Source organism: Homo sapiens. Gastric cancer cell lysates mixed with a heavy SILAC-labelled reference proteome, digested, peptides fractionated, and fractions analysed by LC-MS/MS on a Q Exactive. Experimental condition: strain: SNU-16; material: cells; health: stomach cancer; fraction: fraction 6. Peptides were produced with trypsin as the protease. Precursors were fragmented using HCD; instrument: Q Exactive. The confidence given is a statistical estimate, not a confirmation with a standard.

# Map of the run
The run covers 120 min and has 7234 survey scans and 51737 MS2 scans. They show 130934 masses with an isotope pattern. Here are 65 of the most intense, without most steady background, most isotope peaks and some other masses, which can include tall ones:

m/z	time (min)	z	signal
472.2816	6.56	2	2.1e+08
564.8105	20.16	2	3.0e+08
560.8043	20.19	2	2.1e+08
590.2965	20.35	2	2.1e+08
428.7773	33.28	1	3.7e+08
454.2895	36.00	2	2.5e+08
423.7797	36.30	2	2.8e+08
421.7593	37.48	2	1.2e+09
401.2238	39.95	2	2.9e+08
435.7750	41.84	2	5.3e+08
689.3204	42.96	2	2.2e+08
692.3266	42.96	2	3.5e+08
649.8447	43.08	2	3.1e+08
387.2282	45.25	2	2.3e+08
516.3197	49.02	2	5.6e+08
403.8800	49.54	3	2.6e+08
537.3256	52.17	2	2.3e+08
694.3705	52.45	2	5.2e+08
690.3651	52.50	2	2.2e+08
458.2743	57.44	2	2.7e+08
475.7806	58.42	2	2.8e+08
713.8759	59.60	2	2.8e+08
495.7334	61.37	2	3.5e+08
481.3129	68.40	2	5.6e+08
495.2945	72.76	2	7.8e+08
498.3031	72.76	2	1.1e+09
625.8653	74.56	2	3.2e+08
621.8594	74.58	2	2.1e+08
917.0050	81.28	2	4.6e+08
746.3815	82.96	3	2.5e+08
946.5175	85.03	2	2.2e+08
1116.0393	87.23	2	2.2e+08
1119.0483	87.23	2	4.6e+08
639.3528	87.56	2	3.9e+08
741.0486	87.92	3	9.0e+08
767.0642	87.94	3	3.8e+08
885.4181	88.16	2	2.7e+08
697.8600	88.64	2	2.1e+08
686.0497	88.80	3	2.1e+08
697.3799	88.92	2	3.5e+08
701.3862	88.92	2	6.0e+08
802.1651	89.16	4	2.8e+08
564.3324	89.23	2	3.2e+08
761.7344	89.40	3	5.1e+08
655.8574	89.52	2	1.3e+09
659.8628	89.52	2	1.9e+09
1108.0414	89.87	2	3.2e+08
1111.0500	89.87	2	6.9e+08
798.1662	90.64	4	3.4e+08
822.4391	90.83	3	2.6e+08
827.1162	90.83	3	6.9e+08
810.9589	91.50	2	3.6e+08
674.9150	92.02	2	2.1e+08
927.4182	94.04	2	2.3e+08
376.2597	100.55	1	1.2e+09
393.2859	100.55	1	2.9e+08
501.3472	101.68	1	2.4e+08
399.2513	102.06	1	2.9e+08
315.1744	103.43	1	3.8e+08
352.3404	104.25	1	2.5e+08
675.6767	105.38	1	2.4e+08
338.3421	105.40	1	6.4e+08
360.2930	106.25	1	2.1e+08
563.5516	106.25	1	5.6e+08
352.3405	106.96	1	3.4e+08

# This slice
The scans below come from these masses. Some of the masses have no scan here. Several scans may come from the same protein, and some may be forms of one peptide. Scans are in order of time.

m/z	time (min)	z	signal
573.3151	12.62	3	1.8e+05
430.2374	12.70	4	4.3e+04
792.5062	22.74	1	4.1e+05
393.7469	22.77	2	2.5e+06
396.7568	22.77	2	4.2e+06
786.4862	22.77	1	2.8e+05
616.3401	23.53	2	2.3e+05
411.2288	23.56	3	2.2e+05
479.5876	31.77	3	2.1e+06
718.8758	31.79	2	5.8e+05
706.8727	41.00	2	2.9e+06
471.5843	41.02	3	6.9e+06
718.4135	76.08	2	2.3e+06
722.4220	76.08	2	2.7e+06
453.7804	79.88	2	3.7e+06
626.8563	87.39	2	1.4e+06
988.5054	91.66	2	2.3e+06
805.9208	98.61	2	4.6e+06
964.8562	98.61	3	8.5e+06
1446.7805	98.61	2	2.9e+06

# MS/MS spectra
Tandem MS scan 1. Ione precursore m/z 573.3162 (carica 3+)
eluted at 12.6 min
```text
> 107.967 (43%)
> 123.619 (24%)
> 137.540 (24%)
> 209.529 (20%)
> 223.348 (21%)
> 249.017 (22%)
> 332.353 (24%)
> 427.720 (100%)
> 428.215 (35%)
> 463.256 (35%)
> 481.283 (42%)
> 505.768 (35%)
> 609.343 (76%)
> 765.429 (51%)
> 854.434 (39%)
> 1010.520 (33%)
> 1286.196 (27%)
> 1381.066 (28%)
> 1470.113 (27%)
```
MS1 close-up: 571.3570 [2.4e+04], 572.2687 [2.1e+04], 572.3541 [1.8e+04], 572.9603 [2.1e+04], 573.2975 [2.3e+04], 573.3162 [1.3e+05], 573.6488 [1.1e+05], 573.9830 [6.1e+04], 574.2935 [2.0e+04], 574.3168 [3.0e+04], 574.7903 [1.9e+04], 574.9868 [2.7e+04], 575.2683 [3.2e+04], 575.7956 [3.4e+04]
Sequence: SHR(+6)PQQNVGVQGAATR(+6) [90%]
Peaks accounted for:
* 427.72 = b7++
* 609.34 = y6+
* 765.43 = y8+
* 481.28 = y5+
* 854.43 = b7+
* 505.77 = b9++
* 1010.52 = b9+

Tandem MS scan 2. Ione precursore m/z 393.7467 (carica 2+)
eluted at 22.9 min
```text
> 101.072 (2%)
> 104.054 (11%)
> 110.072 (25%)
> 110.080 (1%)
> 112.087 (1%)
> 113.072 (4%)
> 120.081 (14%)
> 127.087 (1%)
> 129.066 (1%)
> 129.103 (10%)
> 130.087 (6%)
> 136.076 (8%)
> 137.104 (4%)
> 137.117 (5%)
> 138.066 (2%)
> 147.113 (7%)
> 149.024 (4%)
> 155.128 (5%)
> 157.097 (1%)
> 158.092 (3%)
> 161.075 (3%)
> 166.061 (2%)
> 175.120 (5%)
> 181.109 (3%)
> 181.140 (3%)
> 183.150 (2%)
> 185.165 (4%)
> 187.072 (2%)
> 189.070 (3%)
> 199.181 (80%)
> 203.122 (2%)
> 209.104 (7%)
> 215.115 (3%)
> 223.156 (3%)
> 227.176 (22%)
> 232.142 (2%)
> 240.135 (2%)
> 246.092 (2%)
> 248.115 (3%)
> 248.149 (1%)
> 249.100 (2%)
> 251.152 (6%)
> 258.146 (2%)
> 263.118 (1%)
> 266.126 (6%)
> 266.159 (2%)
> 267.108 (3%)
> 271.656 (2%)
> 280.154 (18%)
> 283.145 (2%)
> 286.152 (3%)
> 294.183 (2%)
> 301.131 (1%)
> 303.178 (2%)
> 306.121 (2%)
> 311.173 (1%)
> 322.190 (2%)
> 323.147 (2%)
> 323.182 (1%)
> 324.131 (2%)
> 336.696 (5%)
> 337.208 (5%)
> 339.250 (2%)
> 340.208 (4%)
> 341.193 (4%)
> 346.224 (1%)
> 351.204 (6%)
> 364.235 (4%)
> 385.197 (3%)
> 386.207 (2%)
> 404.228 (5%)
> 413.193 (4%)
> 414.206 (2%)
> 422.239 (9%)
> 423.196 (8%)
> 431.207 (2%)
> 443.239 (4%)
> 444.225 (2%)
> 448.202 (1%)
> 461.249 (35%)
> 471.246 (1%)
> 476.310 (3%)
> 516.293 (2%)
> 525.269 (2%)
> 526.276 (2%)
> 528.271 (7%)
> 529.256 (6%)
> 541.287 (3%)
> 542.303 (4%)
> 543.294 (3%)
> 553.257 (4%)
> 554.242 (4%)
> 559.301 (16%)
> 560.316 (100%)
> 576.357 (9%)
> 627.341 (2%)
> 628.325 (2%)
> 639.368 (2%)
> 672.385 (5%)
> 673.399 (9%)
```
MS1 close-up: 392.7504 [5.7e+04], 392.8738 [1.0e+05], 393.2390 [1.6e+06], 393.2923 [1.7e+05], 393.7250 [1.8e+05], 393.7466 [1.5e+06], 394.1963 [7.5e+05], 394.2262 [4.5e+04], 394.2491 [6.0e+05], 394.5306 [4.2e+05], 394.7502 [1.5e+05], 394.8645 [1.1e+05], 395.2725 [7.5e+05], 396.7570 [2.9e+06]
Sequence: LIVGTAGR [99%]
Peaks accounted for:
* 560.32 = y6+
* 199.18 = a2+
* 461.25 = y5+
* 227.18 = b2+
* 129.10 = VG-CO internal
* 673.40 = y7+
* 175.12 = y1+
* 337.21 = y7++
* 404.23 = y4+
* 542.30 = y6-H2O+
* 443.24 = y5-H2O+
* 215.12 = y2-NH3+
* 543.29 = y6-NH3+
* 158.09 = y1-NH3+
* 286.15 = y3-NH3+
* 303.18 = y3+
* 258.15 = VGT internal
* 271.66 = y6-H2O++
* 232.14 = y2+
* 240.14 = VGT-H2O internal
* 444.23 = y5-NH3+
* 101.07 = AG-CO internal
* 112.09 = imm R-NH3
* 157.10 = VG internal
* 129.07 = AG internal

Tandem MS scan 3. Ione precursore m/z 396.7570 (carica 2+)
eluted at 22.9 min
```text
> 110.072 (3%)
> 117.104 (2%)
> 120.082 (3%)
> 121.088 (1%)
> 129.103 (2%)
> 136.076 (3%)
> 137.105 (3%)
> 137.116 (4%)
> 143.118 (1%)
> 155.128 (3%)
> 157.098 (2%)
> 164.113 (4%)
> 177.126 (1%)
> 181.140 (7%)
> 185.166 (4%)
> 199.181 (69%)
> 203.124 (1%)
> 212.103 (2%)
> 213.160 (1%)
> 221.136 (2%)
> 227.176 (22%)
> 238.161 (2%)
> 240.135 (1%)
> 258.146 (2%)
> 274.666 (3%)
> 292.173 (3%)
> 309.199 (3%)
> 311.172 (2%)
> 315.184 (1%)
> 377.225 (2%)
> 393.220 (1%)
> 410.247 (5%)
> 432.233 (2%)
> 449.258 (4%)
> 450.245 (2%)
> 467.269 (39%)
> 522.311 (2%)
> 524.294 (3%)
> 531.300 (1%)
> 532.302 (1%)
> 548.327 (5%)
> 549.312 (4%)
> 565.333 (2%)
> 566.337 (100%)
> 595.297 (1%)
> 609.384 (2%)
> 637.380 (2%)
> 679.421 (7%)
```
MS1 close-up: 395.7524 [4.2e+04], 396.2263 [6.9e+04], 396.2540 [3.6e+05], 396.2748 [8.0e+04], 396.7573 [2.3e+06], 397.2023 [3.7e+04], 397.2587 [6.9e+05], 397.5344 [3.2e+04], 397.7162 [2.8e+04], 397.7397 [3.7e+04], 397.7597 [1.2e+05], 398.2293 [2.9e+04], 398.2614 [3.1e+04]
Against scan 2, this peptide measures about 6.02 Da heavier. The peaks in common include scan 2's b2+. Moved by the same mass: that scan's y1+ to 181.14, y2+ to 238.16, y3+ to 309.20, y4+ to 410.25, y5+ to 467.27.
Sequence: LIVGTAGR(+6) [99%]
Peaks accounted for:
* 566.34 = y6+
* 199.18 = a2+
* 467.27 = y5+
* 227.18 = b2+
* 181.14 = y1+
* 679.42 = y7+
* 410.25 = y4+
* 548.33 = y6-H2O+
* 185.17 = IV-CO internal
* 164.11 = y1-NH3+
* 449.26 = y5-H2O+
* 549.31 = y6-NH3+
* 292.17 = y3-NH3+
* 274.67 = y6-H2O++
* 309.20 = y3+
* 221.14 = y2-NH3+
* 450.25 = y5-NH3+
* 258.15 = VGT internal
* 157.10 = VG internal
* 238.16 = y2+
* 129.10 = VG-CO internal
* 240.14 = VGT-H2O internal
* 213.16 = IV internal
* 393.22 = y4-NH3+

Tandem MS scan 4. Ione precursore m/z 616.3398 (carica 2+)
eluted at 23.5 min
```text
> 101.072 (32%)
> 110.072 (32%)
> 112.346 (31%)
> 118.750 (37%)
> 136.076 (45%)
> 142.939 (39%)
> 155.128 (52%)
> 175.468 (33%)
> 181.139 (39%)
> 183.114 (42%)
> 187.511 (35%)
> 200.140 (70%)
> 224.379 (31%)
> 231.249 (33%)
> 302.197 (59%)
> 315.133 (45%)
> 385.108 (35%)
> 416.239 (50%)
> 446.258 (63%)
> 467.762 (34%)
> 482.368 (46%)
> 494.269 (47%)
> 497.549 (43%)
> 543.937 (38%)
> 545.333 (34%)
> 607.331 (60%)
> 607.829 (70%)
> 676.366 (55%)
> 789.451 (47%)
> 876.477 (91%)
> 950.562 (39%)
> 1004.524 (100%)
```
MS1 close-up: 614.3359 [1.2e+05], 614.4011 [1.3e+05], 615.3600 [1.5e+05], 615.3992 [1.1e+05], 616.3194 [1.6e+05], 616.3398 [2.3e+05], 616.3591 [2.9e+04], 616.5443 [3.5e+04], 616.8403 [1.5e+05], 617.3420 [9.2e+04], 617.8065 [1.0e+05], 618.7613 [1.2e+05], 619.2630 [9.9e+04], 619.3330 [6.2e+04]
Sequence: QVQSLMVHQR(+6) [99%]
Peaks accounted for:
* 1004.52 = y8+
* 876.48 = y7+
* 607.83 = p-NH3++
* 200.14 = a2+
* 446.26 = y3+
* 607.33 = p-H2O++
* 676.37 = y5+
* 494.27 = y8-NH3++
* 789.45 = y6+
* 181.14 = y1+
* 545.33 = y4+
* 110.07 = imm H
* 101.07 = a1+

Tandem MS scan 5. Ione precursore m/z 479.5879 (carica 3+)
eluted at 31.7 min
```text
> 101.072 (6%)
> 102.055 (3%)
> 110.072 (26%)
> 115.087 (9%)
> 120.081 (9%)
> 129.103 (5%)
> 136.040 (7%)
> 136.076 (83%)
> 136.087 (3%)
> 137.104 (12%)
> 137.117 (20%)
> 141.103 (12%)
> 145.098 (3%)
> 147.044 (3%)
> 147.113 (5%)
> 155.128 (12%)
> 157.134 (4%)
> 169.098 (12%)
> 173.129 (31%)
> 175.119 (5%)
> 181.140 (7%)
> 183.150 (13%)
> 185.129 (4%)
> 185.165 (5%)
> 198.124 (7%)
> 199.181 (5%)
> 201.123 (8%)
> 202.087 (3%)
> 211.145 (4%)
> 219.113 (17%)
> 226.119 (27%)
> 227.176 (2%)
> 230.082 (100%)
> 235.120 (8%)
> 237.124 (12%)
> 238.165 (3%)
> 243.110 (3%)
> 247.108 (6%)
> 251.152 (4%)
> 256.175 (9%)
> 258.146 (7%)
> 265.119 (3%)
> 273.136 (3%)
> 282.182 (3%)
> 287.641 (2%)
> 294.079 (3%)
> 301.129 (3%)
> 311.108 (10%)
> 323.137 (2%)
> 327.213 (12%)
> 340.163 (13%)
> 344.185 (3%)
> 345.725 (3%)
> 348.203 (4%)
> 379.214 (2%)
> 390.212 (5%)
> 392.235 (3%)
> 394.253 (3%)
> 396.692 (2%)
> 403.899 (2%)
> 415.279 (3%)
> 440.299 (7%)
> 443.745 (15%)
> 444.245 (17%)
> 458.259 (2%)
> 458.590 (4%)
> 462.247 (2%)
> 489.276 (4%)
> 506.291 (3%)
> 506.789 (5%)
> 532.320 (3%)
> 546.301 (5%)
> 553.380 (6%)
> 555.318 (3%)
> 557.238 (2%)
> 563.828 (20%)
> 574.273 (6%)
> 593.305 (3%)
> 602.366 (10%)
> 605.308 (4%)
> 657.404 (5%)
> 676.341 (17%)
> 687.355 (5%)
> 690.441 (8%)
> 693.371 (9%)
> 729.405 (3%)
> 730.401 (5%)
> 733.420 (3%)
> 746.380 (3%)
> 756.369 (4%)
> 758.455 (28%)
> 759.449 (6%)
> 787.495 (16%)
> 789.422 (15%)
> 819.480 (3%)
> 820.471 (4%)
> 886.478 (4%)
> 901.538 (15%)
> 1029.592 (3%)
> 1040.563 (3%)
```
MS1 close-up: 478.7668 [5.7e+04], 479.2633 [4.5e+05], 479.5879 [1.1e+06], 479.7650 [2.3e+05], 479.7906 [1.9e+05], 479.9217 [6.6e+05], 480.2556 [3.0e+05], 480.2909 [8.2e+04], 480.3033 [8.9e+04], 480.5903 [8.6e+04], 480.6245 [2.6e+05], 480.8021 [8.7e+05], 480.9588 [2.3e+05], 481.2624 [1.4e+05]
Sequence: YM(ox)PQNPHIIATK(+8) [99%]
Peaks accounted for:
* 136.08 = imm Y
* 110.07 = imm H
* 563.83 = y10++
* 137.12 = y1-H2O+
* 787.50 = y7+
* 901.54 = y8+
* 340.16 = PQN internal
* 327.21 = y3+
* 155.13 = y1+
* 311.11 = b2+
* 256.18 = y2+
* 690.44 = y6+
* 440.30 = y4+
* 574.27 = PQNPH internal
* 247.11 = b2-CH4SO+
* 553.38 = y5+
* 101.07 = imm Q
* 687.36 = PQNPHI internal
* 506.79 = y9-NH3++
* 348.20 = PHI internal
* 238.17 = y2-H2O+
* 1029.59 = y9+
* 345.73 = y6++
* 394.25 = y7++
* 555.32 = y10-NH3++
* 462.25 = NPHI internal

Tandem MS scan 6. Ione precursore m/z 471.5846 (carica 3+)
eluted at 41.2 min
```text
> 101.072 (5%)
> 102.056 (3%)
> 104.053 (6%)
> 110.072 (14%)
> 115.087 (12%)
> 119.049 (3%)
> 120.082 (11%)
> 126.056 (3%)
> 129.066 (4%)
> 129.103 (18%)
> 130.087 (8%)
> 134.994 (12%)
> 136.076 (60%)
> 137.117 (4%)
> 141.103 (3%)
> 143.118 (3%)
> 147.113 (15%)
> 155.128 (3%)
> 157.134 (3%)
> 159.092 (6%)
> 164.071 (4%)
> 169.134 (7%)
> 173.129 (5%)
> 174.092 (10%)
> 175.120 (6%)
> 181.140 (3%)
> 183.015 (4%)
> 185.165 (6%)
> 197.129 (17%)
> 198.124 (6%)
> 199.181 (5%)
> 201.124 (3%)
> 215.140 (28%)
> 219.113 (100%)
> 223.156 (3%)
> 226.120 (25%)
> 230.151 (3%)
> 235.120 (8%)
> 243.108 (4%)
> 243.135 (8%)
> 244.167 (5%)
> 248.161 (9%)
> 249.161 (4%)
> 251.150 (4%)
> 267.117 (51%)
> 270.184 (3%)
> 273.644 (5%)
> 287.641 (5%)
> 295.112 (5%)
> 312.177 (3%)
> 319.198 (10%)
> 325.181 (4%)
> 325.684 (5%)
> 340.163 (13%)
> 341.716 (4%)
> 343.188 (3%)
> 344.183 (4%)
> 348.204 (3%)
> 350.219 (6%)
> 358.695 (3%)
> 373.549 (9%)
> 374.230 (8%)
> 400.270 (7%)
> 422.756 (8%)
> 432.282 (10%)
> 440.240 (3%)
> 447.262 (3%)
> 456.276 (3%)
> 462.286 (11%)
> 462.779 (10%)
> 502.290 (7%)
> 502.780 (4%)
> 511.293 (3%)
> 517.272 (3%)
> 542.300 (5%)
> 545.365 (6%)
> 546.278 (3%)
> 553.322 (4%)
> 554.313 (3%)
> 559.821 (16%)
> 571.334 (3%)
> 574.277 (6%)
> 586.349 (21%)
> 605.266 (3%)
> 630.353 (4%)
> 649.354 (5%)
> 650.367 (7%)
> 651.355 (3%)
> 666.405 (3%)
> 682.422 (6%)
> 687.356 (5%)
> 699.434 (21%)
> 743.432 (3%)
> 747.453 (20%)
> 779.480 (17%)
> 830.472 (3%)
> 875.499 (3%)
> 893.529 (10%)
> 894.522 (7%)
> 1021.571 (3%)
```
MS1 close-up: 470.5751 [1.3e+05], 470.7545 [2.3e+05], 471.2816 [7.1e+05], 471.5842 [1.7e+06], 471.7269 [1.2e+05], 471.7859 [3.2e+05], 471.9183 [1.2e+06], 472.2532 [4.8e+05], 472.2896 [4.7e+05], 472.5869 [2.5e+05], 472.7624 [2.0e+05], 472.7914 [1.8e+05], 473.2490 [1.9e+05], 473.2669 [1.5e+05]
Sequence: YMPQNPHIIATK [99%]
Peaks accounted for:
* 136.08 = imm Y
* 267.12 = a2+
* 129.10 = y1-H2O+
* 779.48 = y7+
* 559.82 = y10++
* 147.11 = y1+
* 110.07 = imm H
* 340.16 = PQN internal
* 432.28 = y4+
* 319.20 = y3+
* 893.53 = y8+
* 373.55 = y10+++
* 248.16 = y2+
* 130.09 = y1-NH3+
* 502.29 = y9-H2O++
* 574.28 = PQNPH internal
* 104.05 = imm M
* 682.42 = y6+
* 545.37 = y5+
* 101.07 = imm Q
* 687.36 = PQNPHI internal
* 295.11 = b2+
* 502.78 = y9-NH3++
* 341.72 = y6++
* 230.15 = y2-H2O+
* 511.29 = y9++
* 348.20 = PHI internal
* 875.50 = y8-H2O+
* 1021.57 = y9+
* 447.26 = y8++

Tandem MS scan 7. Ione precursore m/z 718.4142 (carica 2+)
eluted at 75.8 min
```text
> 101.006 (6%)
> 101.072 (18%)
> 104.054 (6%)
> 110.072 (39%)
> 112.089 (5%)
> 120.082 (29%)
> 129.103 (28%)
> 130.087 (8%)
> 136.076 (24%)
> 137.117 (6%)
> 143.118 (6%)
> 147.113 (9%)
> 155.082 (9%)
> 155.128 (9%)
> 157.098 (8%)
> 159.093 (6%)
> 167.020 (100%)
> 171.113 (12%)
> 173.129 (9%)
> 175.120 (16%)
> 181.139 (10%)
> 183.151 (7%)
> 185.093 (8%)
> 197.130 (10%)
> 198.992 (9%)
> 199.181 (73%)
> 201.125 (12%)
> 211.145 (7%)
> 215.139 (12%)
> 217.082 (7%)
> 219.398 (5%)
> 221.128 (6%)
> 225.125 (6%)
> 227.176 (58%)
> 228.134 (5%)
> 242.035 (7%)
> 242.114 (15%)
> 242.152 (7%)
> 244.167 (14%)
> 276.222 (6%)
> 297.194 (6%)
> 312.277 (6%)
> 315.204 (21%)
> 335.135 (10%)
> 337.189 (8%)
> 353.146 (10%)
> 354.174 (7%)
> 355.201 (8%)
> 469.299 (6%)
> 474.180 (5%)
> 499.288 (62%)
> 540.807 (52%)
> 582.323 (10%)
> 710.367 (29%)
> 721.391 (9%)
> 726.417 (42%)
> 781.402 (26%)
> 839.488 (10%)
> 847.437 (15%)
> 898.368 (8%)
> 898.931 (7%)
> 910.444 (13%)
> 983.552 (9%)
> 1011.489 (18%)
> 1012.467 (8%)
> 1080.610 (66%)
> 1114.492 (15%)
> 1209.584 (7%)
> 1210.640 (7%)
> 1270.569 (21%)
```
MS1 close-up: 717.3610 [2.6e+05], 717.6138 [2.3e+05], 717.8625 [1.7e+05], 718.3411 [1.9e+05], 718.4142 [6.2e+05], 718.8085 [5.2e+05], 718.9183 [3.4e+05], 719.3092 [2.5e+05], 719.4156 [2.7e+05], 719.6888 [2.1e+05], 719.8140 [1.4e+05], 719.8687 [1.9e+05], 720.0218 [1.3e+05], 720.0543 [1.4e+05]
Sequence: LLEPGSLGGIPSPAK [99%]
Peaks accounted for:
* 199.18 = a2+
* 1080.61 = y12+
* 499.29 = y5+
* 227.18 = b2+
* 540.81 = y12++
* 726.42 = y8+
* 129.10 = y1-H2O+
* 315.20 = y3+
* 242.11 = PGS internal
* 201.13 = y2-NH3+
* 983.55 = y11+
* 147.11 = y1+
* 130.09 = y1-NH3+
* 355.20 = y8-NH3++
* 297.19 = y3-H2O+
* 228.13 = LGG internal

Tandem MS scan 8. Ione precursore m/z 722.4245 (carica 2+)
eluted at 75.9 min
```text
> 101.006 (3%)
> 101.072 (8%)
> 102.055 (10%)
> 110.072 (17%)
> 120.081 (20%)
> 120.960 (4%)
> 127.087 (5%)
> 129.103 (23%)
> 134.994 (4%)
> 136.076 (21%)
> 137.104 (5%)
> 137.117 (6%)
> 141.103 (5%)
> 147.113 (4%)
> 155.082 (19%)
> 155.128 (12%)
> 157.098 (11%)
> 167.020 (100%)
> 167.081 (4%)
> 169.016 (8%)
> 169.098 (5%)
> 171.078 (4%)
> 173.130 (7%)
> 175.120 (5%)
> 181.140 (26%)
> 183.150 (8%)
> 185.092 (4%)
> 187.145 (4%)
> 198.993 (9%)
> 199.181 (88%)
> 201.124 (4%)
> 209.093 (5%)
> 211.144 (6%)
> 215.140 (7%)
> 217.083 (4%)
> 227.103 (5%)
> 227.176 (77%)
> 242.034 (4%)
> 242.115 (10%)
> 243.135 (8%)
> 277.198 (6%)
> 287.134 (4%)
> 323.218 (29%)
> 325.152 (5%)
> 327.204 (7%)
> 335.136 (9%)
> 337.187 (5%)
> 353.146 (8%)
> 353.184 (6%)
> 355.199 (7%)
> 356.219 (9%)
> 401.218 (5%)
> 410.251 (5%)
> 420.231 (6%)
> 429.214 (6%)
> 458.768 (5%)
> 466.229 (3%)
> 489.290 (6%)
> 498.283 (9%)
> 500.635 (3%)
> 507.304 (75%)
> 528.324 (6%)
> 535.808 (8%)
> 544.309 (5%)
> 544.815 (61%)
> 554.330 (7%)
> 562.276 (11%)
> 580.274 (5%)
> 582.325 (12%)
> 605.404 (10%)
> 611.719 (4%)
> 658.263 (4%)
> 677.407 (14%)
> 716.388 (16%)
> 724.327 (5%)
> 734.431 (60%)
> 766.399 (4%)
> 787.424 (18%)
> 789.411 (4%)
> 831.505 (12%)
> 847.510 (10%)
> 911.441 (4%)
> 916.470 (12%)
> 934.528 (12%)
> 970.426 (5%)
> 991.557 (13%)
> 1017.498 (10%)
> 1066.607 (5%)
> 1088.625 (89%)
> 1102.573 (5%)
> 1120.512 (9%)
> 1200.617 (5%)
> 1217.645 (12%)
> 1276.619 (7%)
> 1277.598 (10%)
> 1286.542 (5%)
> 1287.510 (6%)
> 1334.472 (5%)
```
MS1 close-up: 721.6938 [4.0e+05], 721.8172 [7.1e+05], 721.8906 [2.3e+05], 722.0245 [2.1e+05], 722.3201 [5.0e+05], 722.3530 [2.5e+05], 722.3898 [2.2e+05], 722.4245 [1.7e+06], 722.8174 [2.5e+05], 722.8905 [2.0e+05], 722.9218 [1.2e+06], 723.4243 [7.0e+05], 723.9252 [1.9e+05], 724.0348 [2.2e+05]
Against scan 7, the neutral mass is about 8.02 Da heavier. Shared peaks include that scan's b2+. Shifted by that mass: scan 7's y1+ to 155.13, y3+ to 323.22, y5+ to 507.30, y8+ to 734.43, y11+ to 991.56.
Sequence: LLEPGSLGGIPSPAK(+8) [99%]
Peaks accounted for:
* 1088.63 = y12+
* 199.18 = a2+
* 227.18 = b2+
* 507.30 = y5+
* 544.82 = y12++
* 734.43 = y8+
* 323.22 = y3+
* 155.08 = PG internal
* 677.41 = y7+
* 991.56 = y11+
* 155.13 = y1+
* 1217.65 = y13+
* 157.10 = PS-CO internal
* 847.51 = y9+
* 102.06 = imm E
* 242.12 = PGS internal
* 356.22 = b3+
* 183.15 = IP-CO internal
* 243.14 = LE internal
* 535.81 = y12-H2O++
* 215.14 = LE-CO internal
* 355.20 = PGSL internal
* 173.13 = SL-CO internal
* 211.14 = IP internal
* 353.18 = PSPA internal
* 137.12 = y1-H2O+
* 489.29 = y5-H2O+
* 227.10 = EP internal
* 209.09 = EP-H2O internal
* 410.25 = y4+
* 141.10 = PA-CO internal
* 458.77 = y10-H2O++
* 127.09 = PG-CO internal
* 169.10 = PA internal
* 185.09 = PS internal
* 201.12 = SL internal
* 167.08 = PS-H2O internal

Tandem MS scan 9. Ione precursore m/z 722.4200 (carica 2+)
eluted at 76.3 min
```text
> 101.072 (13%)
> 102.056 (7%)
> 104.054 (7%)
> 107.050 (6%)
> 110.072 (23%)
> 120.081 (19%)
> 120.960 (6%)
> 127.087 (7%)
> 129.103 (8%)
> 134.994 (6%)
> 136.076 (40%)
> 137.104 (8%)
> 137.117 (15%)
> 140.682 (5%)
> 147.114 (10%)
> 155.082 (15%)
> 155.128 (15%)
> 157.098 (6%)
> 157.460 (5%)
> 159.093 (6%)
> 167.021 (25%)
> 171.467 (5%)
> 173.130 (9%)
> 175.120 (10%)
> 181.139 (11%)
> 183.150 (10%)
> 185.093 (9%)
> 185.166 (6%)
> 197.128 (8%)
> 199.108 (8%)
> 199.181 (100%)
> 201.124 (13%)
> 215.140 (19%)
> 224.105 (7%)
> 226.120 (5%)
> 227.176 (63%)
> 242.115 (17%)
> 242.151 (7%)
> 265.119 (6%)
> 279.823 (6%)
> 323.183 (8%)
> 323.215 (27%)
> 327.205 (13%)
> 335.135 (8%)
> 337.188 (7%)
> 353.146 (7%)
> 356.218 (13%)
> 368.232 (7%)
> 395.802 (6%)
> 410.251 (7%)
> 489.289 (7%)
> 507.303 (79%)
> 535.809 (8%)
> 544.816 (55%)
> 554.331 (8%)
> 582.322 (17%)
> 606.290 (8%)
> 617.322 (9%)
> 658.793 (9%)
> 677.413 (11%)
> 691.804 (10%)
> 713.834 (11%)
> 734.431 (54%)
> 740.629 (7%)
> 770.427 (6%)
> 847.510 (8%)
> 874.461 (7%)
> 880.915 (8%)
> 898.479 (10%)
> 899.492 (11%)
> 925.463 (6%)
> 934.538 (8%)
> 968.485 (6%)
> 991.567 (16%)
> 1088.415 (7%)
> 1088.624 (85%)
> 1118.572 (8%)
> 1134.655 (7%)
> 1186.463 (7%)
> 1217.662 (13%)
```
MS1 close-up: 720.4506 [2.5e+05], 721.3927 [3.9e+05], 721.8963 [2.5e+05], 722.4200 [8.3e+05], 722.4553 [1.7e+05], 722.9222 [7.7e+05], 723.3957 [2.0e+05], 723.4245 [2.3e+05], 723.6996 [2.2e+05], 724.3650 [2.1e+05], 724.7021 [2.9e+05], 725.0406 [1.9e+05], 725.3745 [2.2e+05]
The same precursor as scan 8 and at about the same time. Shared peaks include scan 8's y5+, y7+, y8+, y9+, y11+, y12+, y12++ and y13+.
Sequence: LLEPGSLGGIPSPAK(+8) [99%]
Peaks accounted for:
* 199.18 = a2+
* 1088.62 = y12+
* 507.30 = y5+
* 227.18 = b2+
* 544.82 = y12++
* 734.43 = y8+
* 323.22 = y3+
* 242.12 = PGS internal
* 991.57 = y11+
* 155.13 = y1+
* 155.08 = PG internal
* 137.12 = y1-H2O+
* 356.22 = b3+
* 1217.66 = y13+
* 201.12 = SL internal
* 677.41 = y7+
* 173.13 = SL-CO internal
* 185.09 = PS internal
* 535.81 = y12-H2O++
* 847.51 = y9+
* 934.54 = y10+
* 102.06 = imm E
* 410.25 = y4+
* 224.11 = PGS-H2O internal
* 489.29 = y5-H2O+
* 127.09 = PG-CO internal
* 157.10 = PS-CO internal

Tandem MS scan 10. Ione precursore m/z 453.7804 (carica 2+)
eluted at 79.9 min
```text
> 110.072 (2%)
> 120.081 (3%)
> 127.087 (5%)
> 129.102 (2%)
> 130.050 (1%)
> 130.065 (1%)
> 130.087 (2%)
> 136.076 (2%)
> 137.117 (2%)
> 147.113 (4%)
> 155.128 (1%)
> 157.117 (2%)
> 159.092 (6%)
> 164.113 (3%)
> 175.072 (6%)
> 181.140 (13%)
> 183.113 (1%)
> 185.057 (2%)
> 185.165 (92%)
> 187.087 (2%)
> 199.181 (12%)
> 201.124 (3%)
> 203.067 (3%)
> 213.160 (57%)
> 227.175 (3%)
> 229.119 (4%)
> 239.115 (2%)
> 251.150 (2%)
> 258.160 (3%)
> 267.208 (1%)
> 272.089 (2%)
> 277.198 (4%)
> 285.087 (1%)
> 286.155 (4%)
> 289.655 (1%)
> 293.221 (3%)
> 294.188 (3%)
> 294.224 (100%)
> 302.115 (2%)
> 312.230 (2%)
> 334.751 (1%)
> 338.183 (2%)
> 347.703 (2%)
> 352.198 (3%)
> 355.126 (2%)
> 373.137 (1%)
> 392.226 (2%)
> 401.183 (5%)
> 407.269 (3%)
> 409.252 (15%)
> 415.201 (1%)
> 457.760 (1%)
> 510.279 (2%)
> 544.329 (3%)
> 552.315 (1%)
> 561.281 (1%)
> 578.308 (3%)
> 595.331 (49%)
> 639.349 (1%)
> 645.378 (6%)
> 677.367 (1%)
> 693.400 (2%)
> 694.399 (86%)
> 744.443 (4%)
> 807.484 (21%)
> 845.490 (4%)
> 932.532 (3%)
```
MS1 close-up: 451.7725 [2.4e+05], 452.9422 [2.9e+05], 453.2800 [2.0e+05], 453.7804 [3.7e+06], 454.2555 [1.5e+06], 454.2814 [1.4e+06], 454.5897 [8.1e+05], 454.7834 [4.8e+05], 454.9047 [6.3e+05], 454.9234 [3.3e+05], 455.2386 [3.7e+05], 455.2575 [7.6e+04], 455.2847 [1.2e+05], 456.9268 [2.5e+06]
Sequence: VLVWDLR(+6) [99%]
Peaks accounted for:
* 294.22 = y2+
* 185.17 = a2+
* 694.40 = y5+
* 213.16 = b2+
* 595.33 = y4+
* 807.48 = y6+
* 409.25 = y3+
* 181.14 = y1+
* 159.09 = imm W
* 401.18 = VWD internal
* 229.12 = DL internal
* 277.20 = y2-NH3+
* 286.16 = VW internal
* 201.12 = DL-CO internal
* 258.16 = VW-CO internal
* 578.31 = y4-NH3+
* 164.11 = y1-NH3+
* 392.23 = y3-NH3+
* 302.12 = WD internal
* 312.23 = b3+
* 347.70 = y5++
* 677.37 = y5-NH3+
* 289.66 = y4-NH3++
* 415.20 = WDL internal

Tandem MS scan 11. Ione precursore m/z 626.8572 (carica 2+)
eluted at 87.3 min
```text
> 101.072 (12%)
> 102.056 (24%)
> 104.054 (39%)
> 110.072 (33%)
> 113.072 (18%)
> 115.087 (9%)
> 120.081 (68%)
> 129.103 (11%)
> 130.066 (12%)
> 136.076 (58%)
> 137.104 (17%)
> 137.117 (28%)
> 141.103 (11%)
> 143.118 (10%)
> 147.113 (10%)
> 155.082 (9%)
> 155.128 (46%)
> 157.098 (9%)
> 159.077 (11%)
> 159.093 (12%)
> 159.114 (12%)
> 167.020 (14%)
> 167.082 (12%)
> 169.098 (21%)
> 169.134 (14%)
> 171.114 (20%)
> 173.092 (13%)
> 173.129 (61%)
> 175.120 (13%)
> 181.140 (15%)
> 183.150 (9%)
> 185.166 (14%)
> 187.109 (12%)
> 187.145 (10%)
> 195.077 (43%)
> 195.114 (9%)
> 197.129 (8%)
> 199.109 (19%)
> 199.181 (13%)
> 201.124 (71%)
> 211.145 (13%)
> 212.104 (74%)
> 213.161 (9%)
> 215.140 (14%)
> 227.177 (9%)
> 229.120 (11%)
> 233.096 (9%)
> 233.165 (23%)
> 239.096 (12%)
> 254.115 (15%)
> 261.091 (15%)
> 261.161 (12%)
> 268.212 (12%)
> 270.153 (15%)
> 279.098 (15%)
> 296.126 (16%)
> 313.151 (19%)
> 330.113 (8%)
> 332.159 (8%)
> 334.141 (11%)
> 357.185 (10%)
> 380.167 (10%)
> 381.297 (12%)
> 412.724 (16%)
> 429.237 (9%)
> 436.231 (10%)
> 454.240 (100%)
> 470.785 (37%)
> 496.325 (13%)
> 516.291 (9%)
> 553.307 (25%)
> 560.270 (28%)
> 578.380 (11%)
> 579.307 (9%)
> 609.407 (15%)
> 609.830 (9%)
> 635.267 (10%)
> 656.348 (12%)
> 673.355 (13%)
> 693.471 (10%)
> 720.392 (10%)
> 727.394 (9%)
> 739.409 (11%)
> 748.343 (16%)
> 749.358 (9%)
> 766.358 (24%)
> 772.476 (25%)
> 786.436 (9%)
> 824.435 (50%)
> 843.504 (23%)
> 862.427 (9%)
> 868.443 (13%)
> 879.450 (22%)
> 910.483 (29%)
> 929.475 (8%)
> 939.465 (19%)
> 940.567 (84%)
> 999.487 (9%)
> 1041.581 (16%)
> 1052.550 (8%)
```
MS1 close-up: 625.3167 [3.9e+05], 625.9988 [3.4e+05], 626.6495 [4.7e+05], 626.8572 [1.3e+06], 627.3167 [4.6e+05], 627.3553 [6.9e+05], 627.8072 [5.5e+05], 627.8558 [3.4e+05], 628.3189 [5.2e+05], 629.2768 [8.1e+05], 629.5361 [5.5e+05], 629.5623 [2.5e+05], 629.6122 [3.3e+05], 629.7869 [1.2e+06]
Sequence: NPTPAYLDLLK(+8) [99%]
Peaks accounted for:
* 940.57 = y8+
* 212.10 = b2+
* 136.08 = imm Y
* 155.13 = y1+
* 195.08 = b2-NH3+
* 470.79 = y8++
* 560.27 = PAYLD internal
* 137.12 = y1-H2O+
* 772.48 = y6+
* 843.50 = y7+
* 313.15 = b3+
* 296.13 = b3-NH3+
* 609.41 = y5+
* 496.33 = y4+
* 673.36 = PAYLDL internal
* 381.30 = y3+
* 268.21 = y2+
* 332.16 = PAY internal

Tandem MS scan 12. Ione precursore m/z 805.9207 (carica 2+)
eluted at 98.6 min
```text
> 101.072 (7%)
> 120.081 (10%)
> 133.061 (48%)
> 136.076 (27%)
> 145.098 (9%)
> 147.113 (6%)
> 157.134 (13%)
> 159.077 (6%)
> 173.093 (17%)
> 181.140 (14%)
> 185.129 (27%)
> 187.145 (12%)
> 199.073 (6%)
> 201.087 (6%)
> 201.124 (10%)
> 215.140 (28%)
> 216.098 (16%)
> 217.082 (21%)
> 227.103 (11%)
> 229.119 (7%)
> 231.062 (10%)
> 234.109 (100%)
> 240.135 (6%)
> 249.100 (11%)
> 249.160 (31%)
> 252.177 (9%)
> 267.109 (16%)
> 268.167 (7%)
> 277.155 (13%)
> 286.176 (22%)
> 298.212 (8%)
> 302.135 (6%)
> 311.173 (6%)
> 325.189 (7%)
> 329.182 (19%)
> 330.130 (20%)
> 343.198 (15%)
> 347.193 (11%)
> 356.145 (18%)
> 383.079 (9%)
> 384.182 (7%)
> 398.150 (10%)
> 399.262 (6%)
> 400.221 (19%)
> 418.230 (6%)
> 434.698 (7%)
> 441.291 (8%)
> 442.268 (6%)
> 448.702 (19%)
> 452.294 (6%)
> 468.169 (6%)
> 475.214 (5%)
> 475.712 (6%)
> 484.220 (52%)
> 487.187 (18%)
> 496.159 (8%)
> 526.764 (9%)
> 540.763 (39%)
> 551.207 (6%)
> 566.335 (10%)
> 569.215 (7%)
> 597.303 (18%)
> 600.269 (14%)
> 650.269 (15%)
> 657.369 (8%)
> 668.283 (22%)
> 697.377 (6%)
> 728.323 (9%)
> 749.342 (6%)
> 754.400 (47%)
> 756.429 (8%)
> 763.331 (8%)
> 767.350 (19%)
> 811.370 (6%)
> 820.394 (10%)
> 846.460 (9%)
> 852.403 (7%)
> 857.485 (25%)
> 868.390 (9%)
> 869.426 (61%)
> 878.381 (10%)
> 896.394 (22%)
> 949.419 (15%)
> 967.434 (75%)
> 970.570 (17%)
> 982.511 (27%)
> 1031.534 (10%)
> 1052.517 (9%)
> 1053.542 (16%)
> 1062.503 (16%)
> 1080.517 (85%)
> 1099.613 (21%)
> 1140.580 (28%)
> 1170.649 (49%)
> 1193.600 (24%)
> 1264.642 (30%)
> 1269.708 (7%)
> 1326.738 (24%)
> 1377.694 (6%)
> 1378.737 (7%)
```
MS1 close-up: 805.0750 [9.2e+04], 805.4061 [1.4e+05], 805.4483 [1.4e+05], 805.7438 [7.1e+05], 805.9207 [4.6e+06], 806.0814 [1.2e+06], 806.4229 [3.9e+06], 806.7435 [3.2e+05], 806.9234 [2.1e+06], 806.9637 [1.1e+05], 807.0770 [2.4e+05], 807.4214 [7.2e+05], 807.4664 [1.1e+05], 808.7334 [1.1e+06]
Sequence: EHMGNVVEALIALTN [99%]
Peaks accounted for:
* 234.11 = y2+
* 1080.52 = b10+
* 967.43 = b9+
* 484.22 = b9++
* 133.06 = y1+
* 540.76 = b10++
* 1264.64 = b12+
* 215.14 = LT internal
* 185.13 = AL internal
* 1193.60 = b11+
* 286.18 = ALT internal
* 896.39 = b8+
* 668.28 = b6+
* 217.08 = y2-NH3+
* 448.70 = b8++
* 329.18 = y3-H2O+
* 400.22 = y4-H2O+
* 767.35 = b7+
* 597.30 = b11++
* 173.09 = EA-CO internal
* 216.10 = y2-H2O+
* 267.11 = b2+
* 1062.50 = b10-H2O+
* 949.42 = b9-H2O+
* 650.27 = b6-H2O+
* 157.13 = AL-CO internal
* 187.15 = LT-CO internal
* 347.19 = y3+
* 249.10 = b2-H2O+
* 398.15 = b3+
* 201.12 = VE-CO internal
* 878.38 = b8-H2O+
* 1052.52 = a10+
* 298.21 = ALI internal
* 569.22 = b5+
* 384.18 = b7++
* 229.12 = VE internal
* 268.17 = ALT-H2O internal
* 418.23 = y4+
* 551.21 = b5-H2O+
* 475.71 = b9-H2O++ iso1
* 201.09 = EA internal
* 399.26 = IALT internal
* 749.34 = b7-H2O+
* 475.21 = b9-H2O++

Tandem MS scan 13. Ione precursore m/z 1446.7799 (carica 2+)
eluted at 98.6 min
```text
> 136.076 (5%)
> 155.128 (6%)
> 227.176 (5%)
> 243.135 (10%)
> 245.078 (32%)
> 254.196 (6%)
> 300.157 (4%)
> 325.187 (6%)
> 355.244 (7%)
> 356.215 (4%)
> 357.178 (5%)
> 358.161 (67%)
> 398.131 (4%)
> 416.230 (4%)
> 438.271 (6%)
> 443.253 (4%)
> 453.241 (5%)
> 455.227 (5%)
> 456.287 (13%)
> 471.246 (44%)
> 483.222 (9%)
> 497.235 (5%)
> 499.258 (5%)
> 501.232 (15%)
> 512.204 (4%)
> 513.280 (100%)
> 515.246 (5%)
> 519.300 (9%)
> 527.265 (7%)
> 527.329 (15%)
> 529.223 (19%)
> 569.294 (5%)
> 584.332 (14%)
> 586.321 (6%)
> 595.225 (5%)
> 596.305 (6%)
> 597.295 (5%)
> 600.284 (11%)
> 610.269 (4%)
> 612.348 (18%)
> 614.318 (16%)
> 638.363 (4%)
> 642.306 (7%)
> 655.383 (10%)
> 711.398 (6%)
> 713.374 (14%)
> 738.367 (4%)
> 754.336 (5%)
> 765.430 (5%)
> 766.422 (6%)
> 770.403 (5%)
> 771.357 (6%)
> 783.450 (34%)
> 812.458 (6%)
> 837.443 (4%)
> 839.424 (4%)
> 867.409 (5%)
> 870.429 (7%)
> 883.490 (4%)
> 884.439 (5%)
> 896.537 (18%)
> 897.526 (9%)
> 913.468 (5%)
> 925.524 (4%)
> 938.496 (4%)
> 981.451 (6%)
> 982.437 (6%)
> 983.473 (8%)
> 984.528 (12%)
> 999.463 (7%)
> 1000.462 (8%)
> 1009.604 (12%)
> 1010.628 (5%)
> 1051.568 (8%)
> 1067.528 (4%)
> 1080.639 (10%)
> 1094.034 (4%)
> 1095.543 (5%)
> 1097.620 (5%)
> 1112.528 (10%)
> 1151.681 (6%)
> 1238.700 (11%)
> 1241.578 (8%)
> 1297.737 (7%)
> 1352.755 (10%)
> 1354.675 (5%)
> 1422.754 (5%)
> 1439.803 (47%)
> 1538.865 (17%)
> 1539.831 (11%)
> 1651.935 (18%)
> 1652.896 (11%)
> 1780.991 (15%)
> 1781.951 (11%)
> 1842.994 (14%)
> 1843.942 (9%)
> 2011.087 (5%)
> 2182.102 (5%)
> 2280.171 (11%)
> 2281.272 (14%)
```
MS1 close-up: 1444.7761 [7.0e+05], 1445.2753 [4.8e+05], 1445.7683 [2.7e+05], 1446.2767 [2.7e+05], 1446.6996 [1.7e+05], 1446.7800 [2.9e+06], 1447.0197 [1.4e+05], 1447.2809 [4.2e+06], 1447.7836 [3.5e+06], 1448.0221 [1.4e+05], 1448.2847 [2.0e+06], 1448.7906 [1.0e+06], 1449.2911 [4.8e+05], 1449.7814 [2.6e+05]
Sequence: DELILEGNDIELVSNSAALIQQATTVK(+8) [99%]
Peaks accounted for:
* 358.16 = b3+
* 1439.80 = y14+
* 471.25 = b4+
* 783.45 = y7+
* 245.08 = b2+
* 1651.94 = y16+
* 896.54 = y8+
* 1538.87 = y15+
* 527.33 = y5+
* 1780.99 = y17+
* 713.37 = b6+
* 584.33 = b5+
* 456.29 = y4+
* 1009.60 = y9+
* 1238.70 = y12+
* 243.14 = EL internal
* 655.38 = y6+
* 1080.64 = y10+
* 1352.76 = y13+
* 1112.53 = b10+
* 1241.58 = b11+
* 1000.46 = b9+ iso1
* 999.46 = b9+
* 355.24 = y3+
* 982.44 = b9-NH3+
* 1151.68 = y11+
* 766.42 = y7-NH3+
* 711.40 = y14-H2O++
* 981.45 = b9-H2O+
* 254.20 = y2+
* 155.13 = y1+
* 1422.75 = y14-NH3+
* 227.18 = LI internal
* 765.43 = y7-H2O+
* 453.24 = b4-H2O+
* 770.40 = b7+
* 1354.68 = b12+
* 884.44 = b8+
* 867.41 = b8-NH3+
* 443.25 = a4+
* 638.36 = y6-NH3+
* 300.16 = LEG internal

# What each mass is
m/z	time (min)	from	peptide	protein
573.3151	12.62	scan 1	SHR(+6)PQQNVGVQGAATR(+6)	ZNF217
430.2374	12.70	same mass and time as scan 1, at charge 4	SHR(+6)PQQNVGVQGAATR(+6)	ZNF217
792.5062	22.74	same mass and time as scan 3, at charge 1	LIVGTAGR(+6)	BUB3
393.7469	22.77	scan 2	LIVGTAGR	BUB3
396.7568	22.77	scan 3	LIVGTAGR(+6)	BUB3
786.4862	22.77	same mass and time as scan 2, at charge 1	LIVGTAGR	BUB3
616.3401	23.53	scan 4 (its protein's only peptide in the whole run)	QVQSLMVHQR(+6)	SMARCE1 (rests on one peptide)
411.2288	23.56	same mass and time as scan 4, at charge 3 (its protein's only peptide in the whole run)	QVQSLMVHQR(+6)	SMARCE1 (rests on one peptide)
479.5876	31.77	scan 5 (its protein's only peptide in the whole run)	YM(ox)PQNPHIIATK(+8)	RBBP7 (rests on one peptide)
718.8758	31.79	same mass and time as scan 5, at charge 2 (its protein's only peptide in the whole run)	YM(ox)PQNPHIIATK(+8)	RBBP7 (rests on one peptide)
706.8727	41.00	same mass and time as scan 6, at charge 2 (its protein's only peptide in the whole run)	YMPQNPHIIATK	RBBP7 (rests on one peptide)
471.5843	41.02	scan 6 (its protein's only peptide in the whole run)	YMPQNPHIIATK	RBBP7 (rests on one peptide)
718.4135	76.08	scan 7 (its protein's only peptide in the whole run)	LLEPGSLGGIPSPAK	TIMM22 (rests on one peptide)
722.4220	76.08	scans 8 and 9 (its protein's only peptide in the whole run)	LLEPGSLGGIPSPAK(+8)	TIMM22 (rests on one peptide)
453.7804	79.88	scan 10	VLVWDLR(+6)	BUB3
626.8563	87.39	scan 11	NPTPAYLDLLK(+8)	ZNF217
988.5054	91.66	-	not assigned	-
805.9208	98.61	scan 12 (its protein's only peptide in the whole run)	EHMGNVVEALIALTN	HYPK (rests on one peptide)
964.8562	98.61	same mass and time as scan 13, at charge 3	DELILEGNDIELVSNSAALIQQATTVK(+8)	RPL9
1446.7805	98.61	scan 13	DELILEGNDIELVSNSAALIQQATTVK(+8)	RPL9

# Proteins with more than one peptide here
- Scans 1 and 11: 2 peptides of Zinc finger protein 217 (ZNF217, O75362). These scans cover residues 617-627 and 820-835 of its 1048 residues.
- Scans 2, 3 and 10: 2 peptides of Mitotic checkpoint protein BUB3 (BUB3, O43684). These scans cover residues 150-157 and 159-165 of its 328 residues.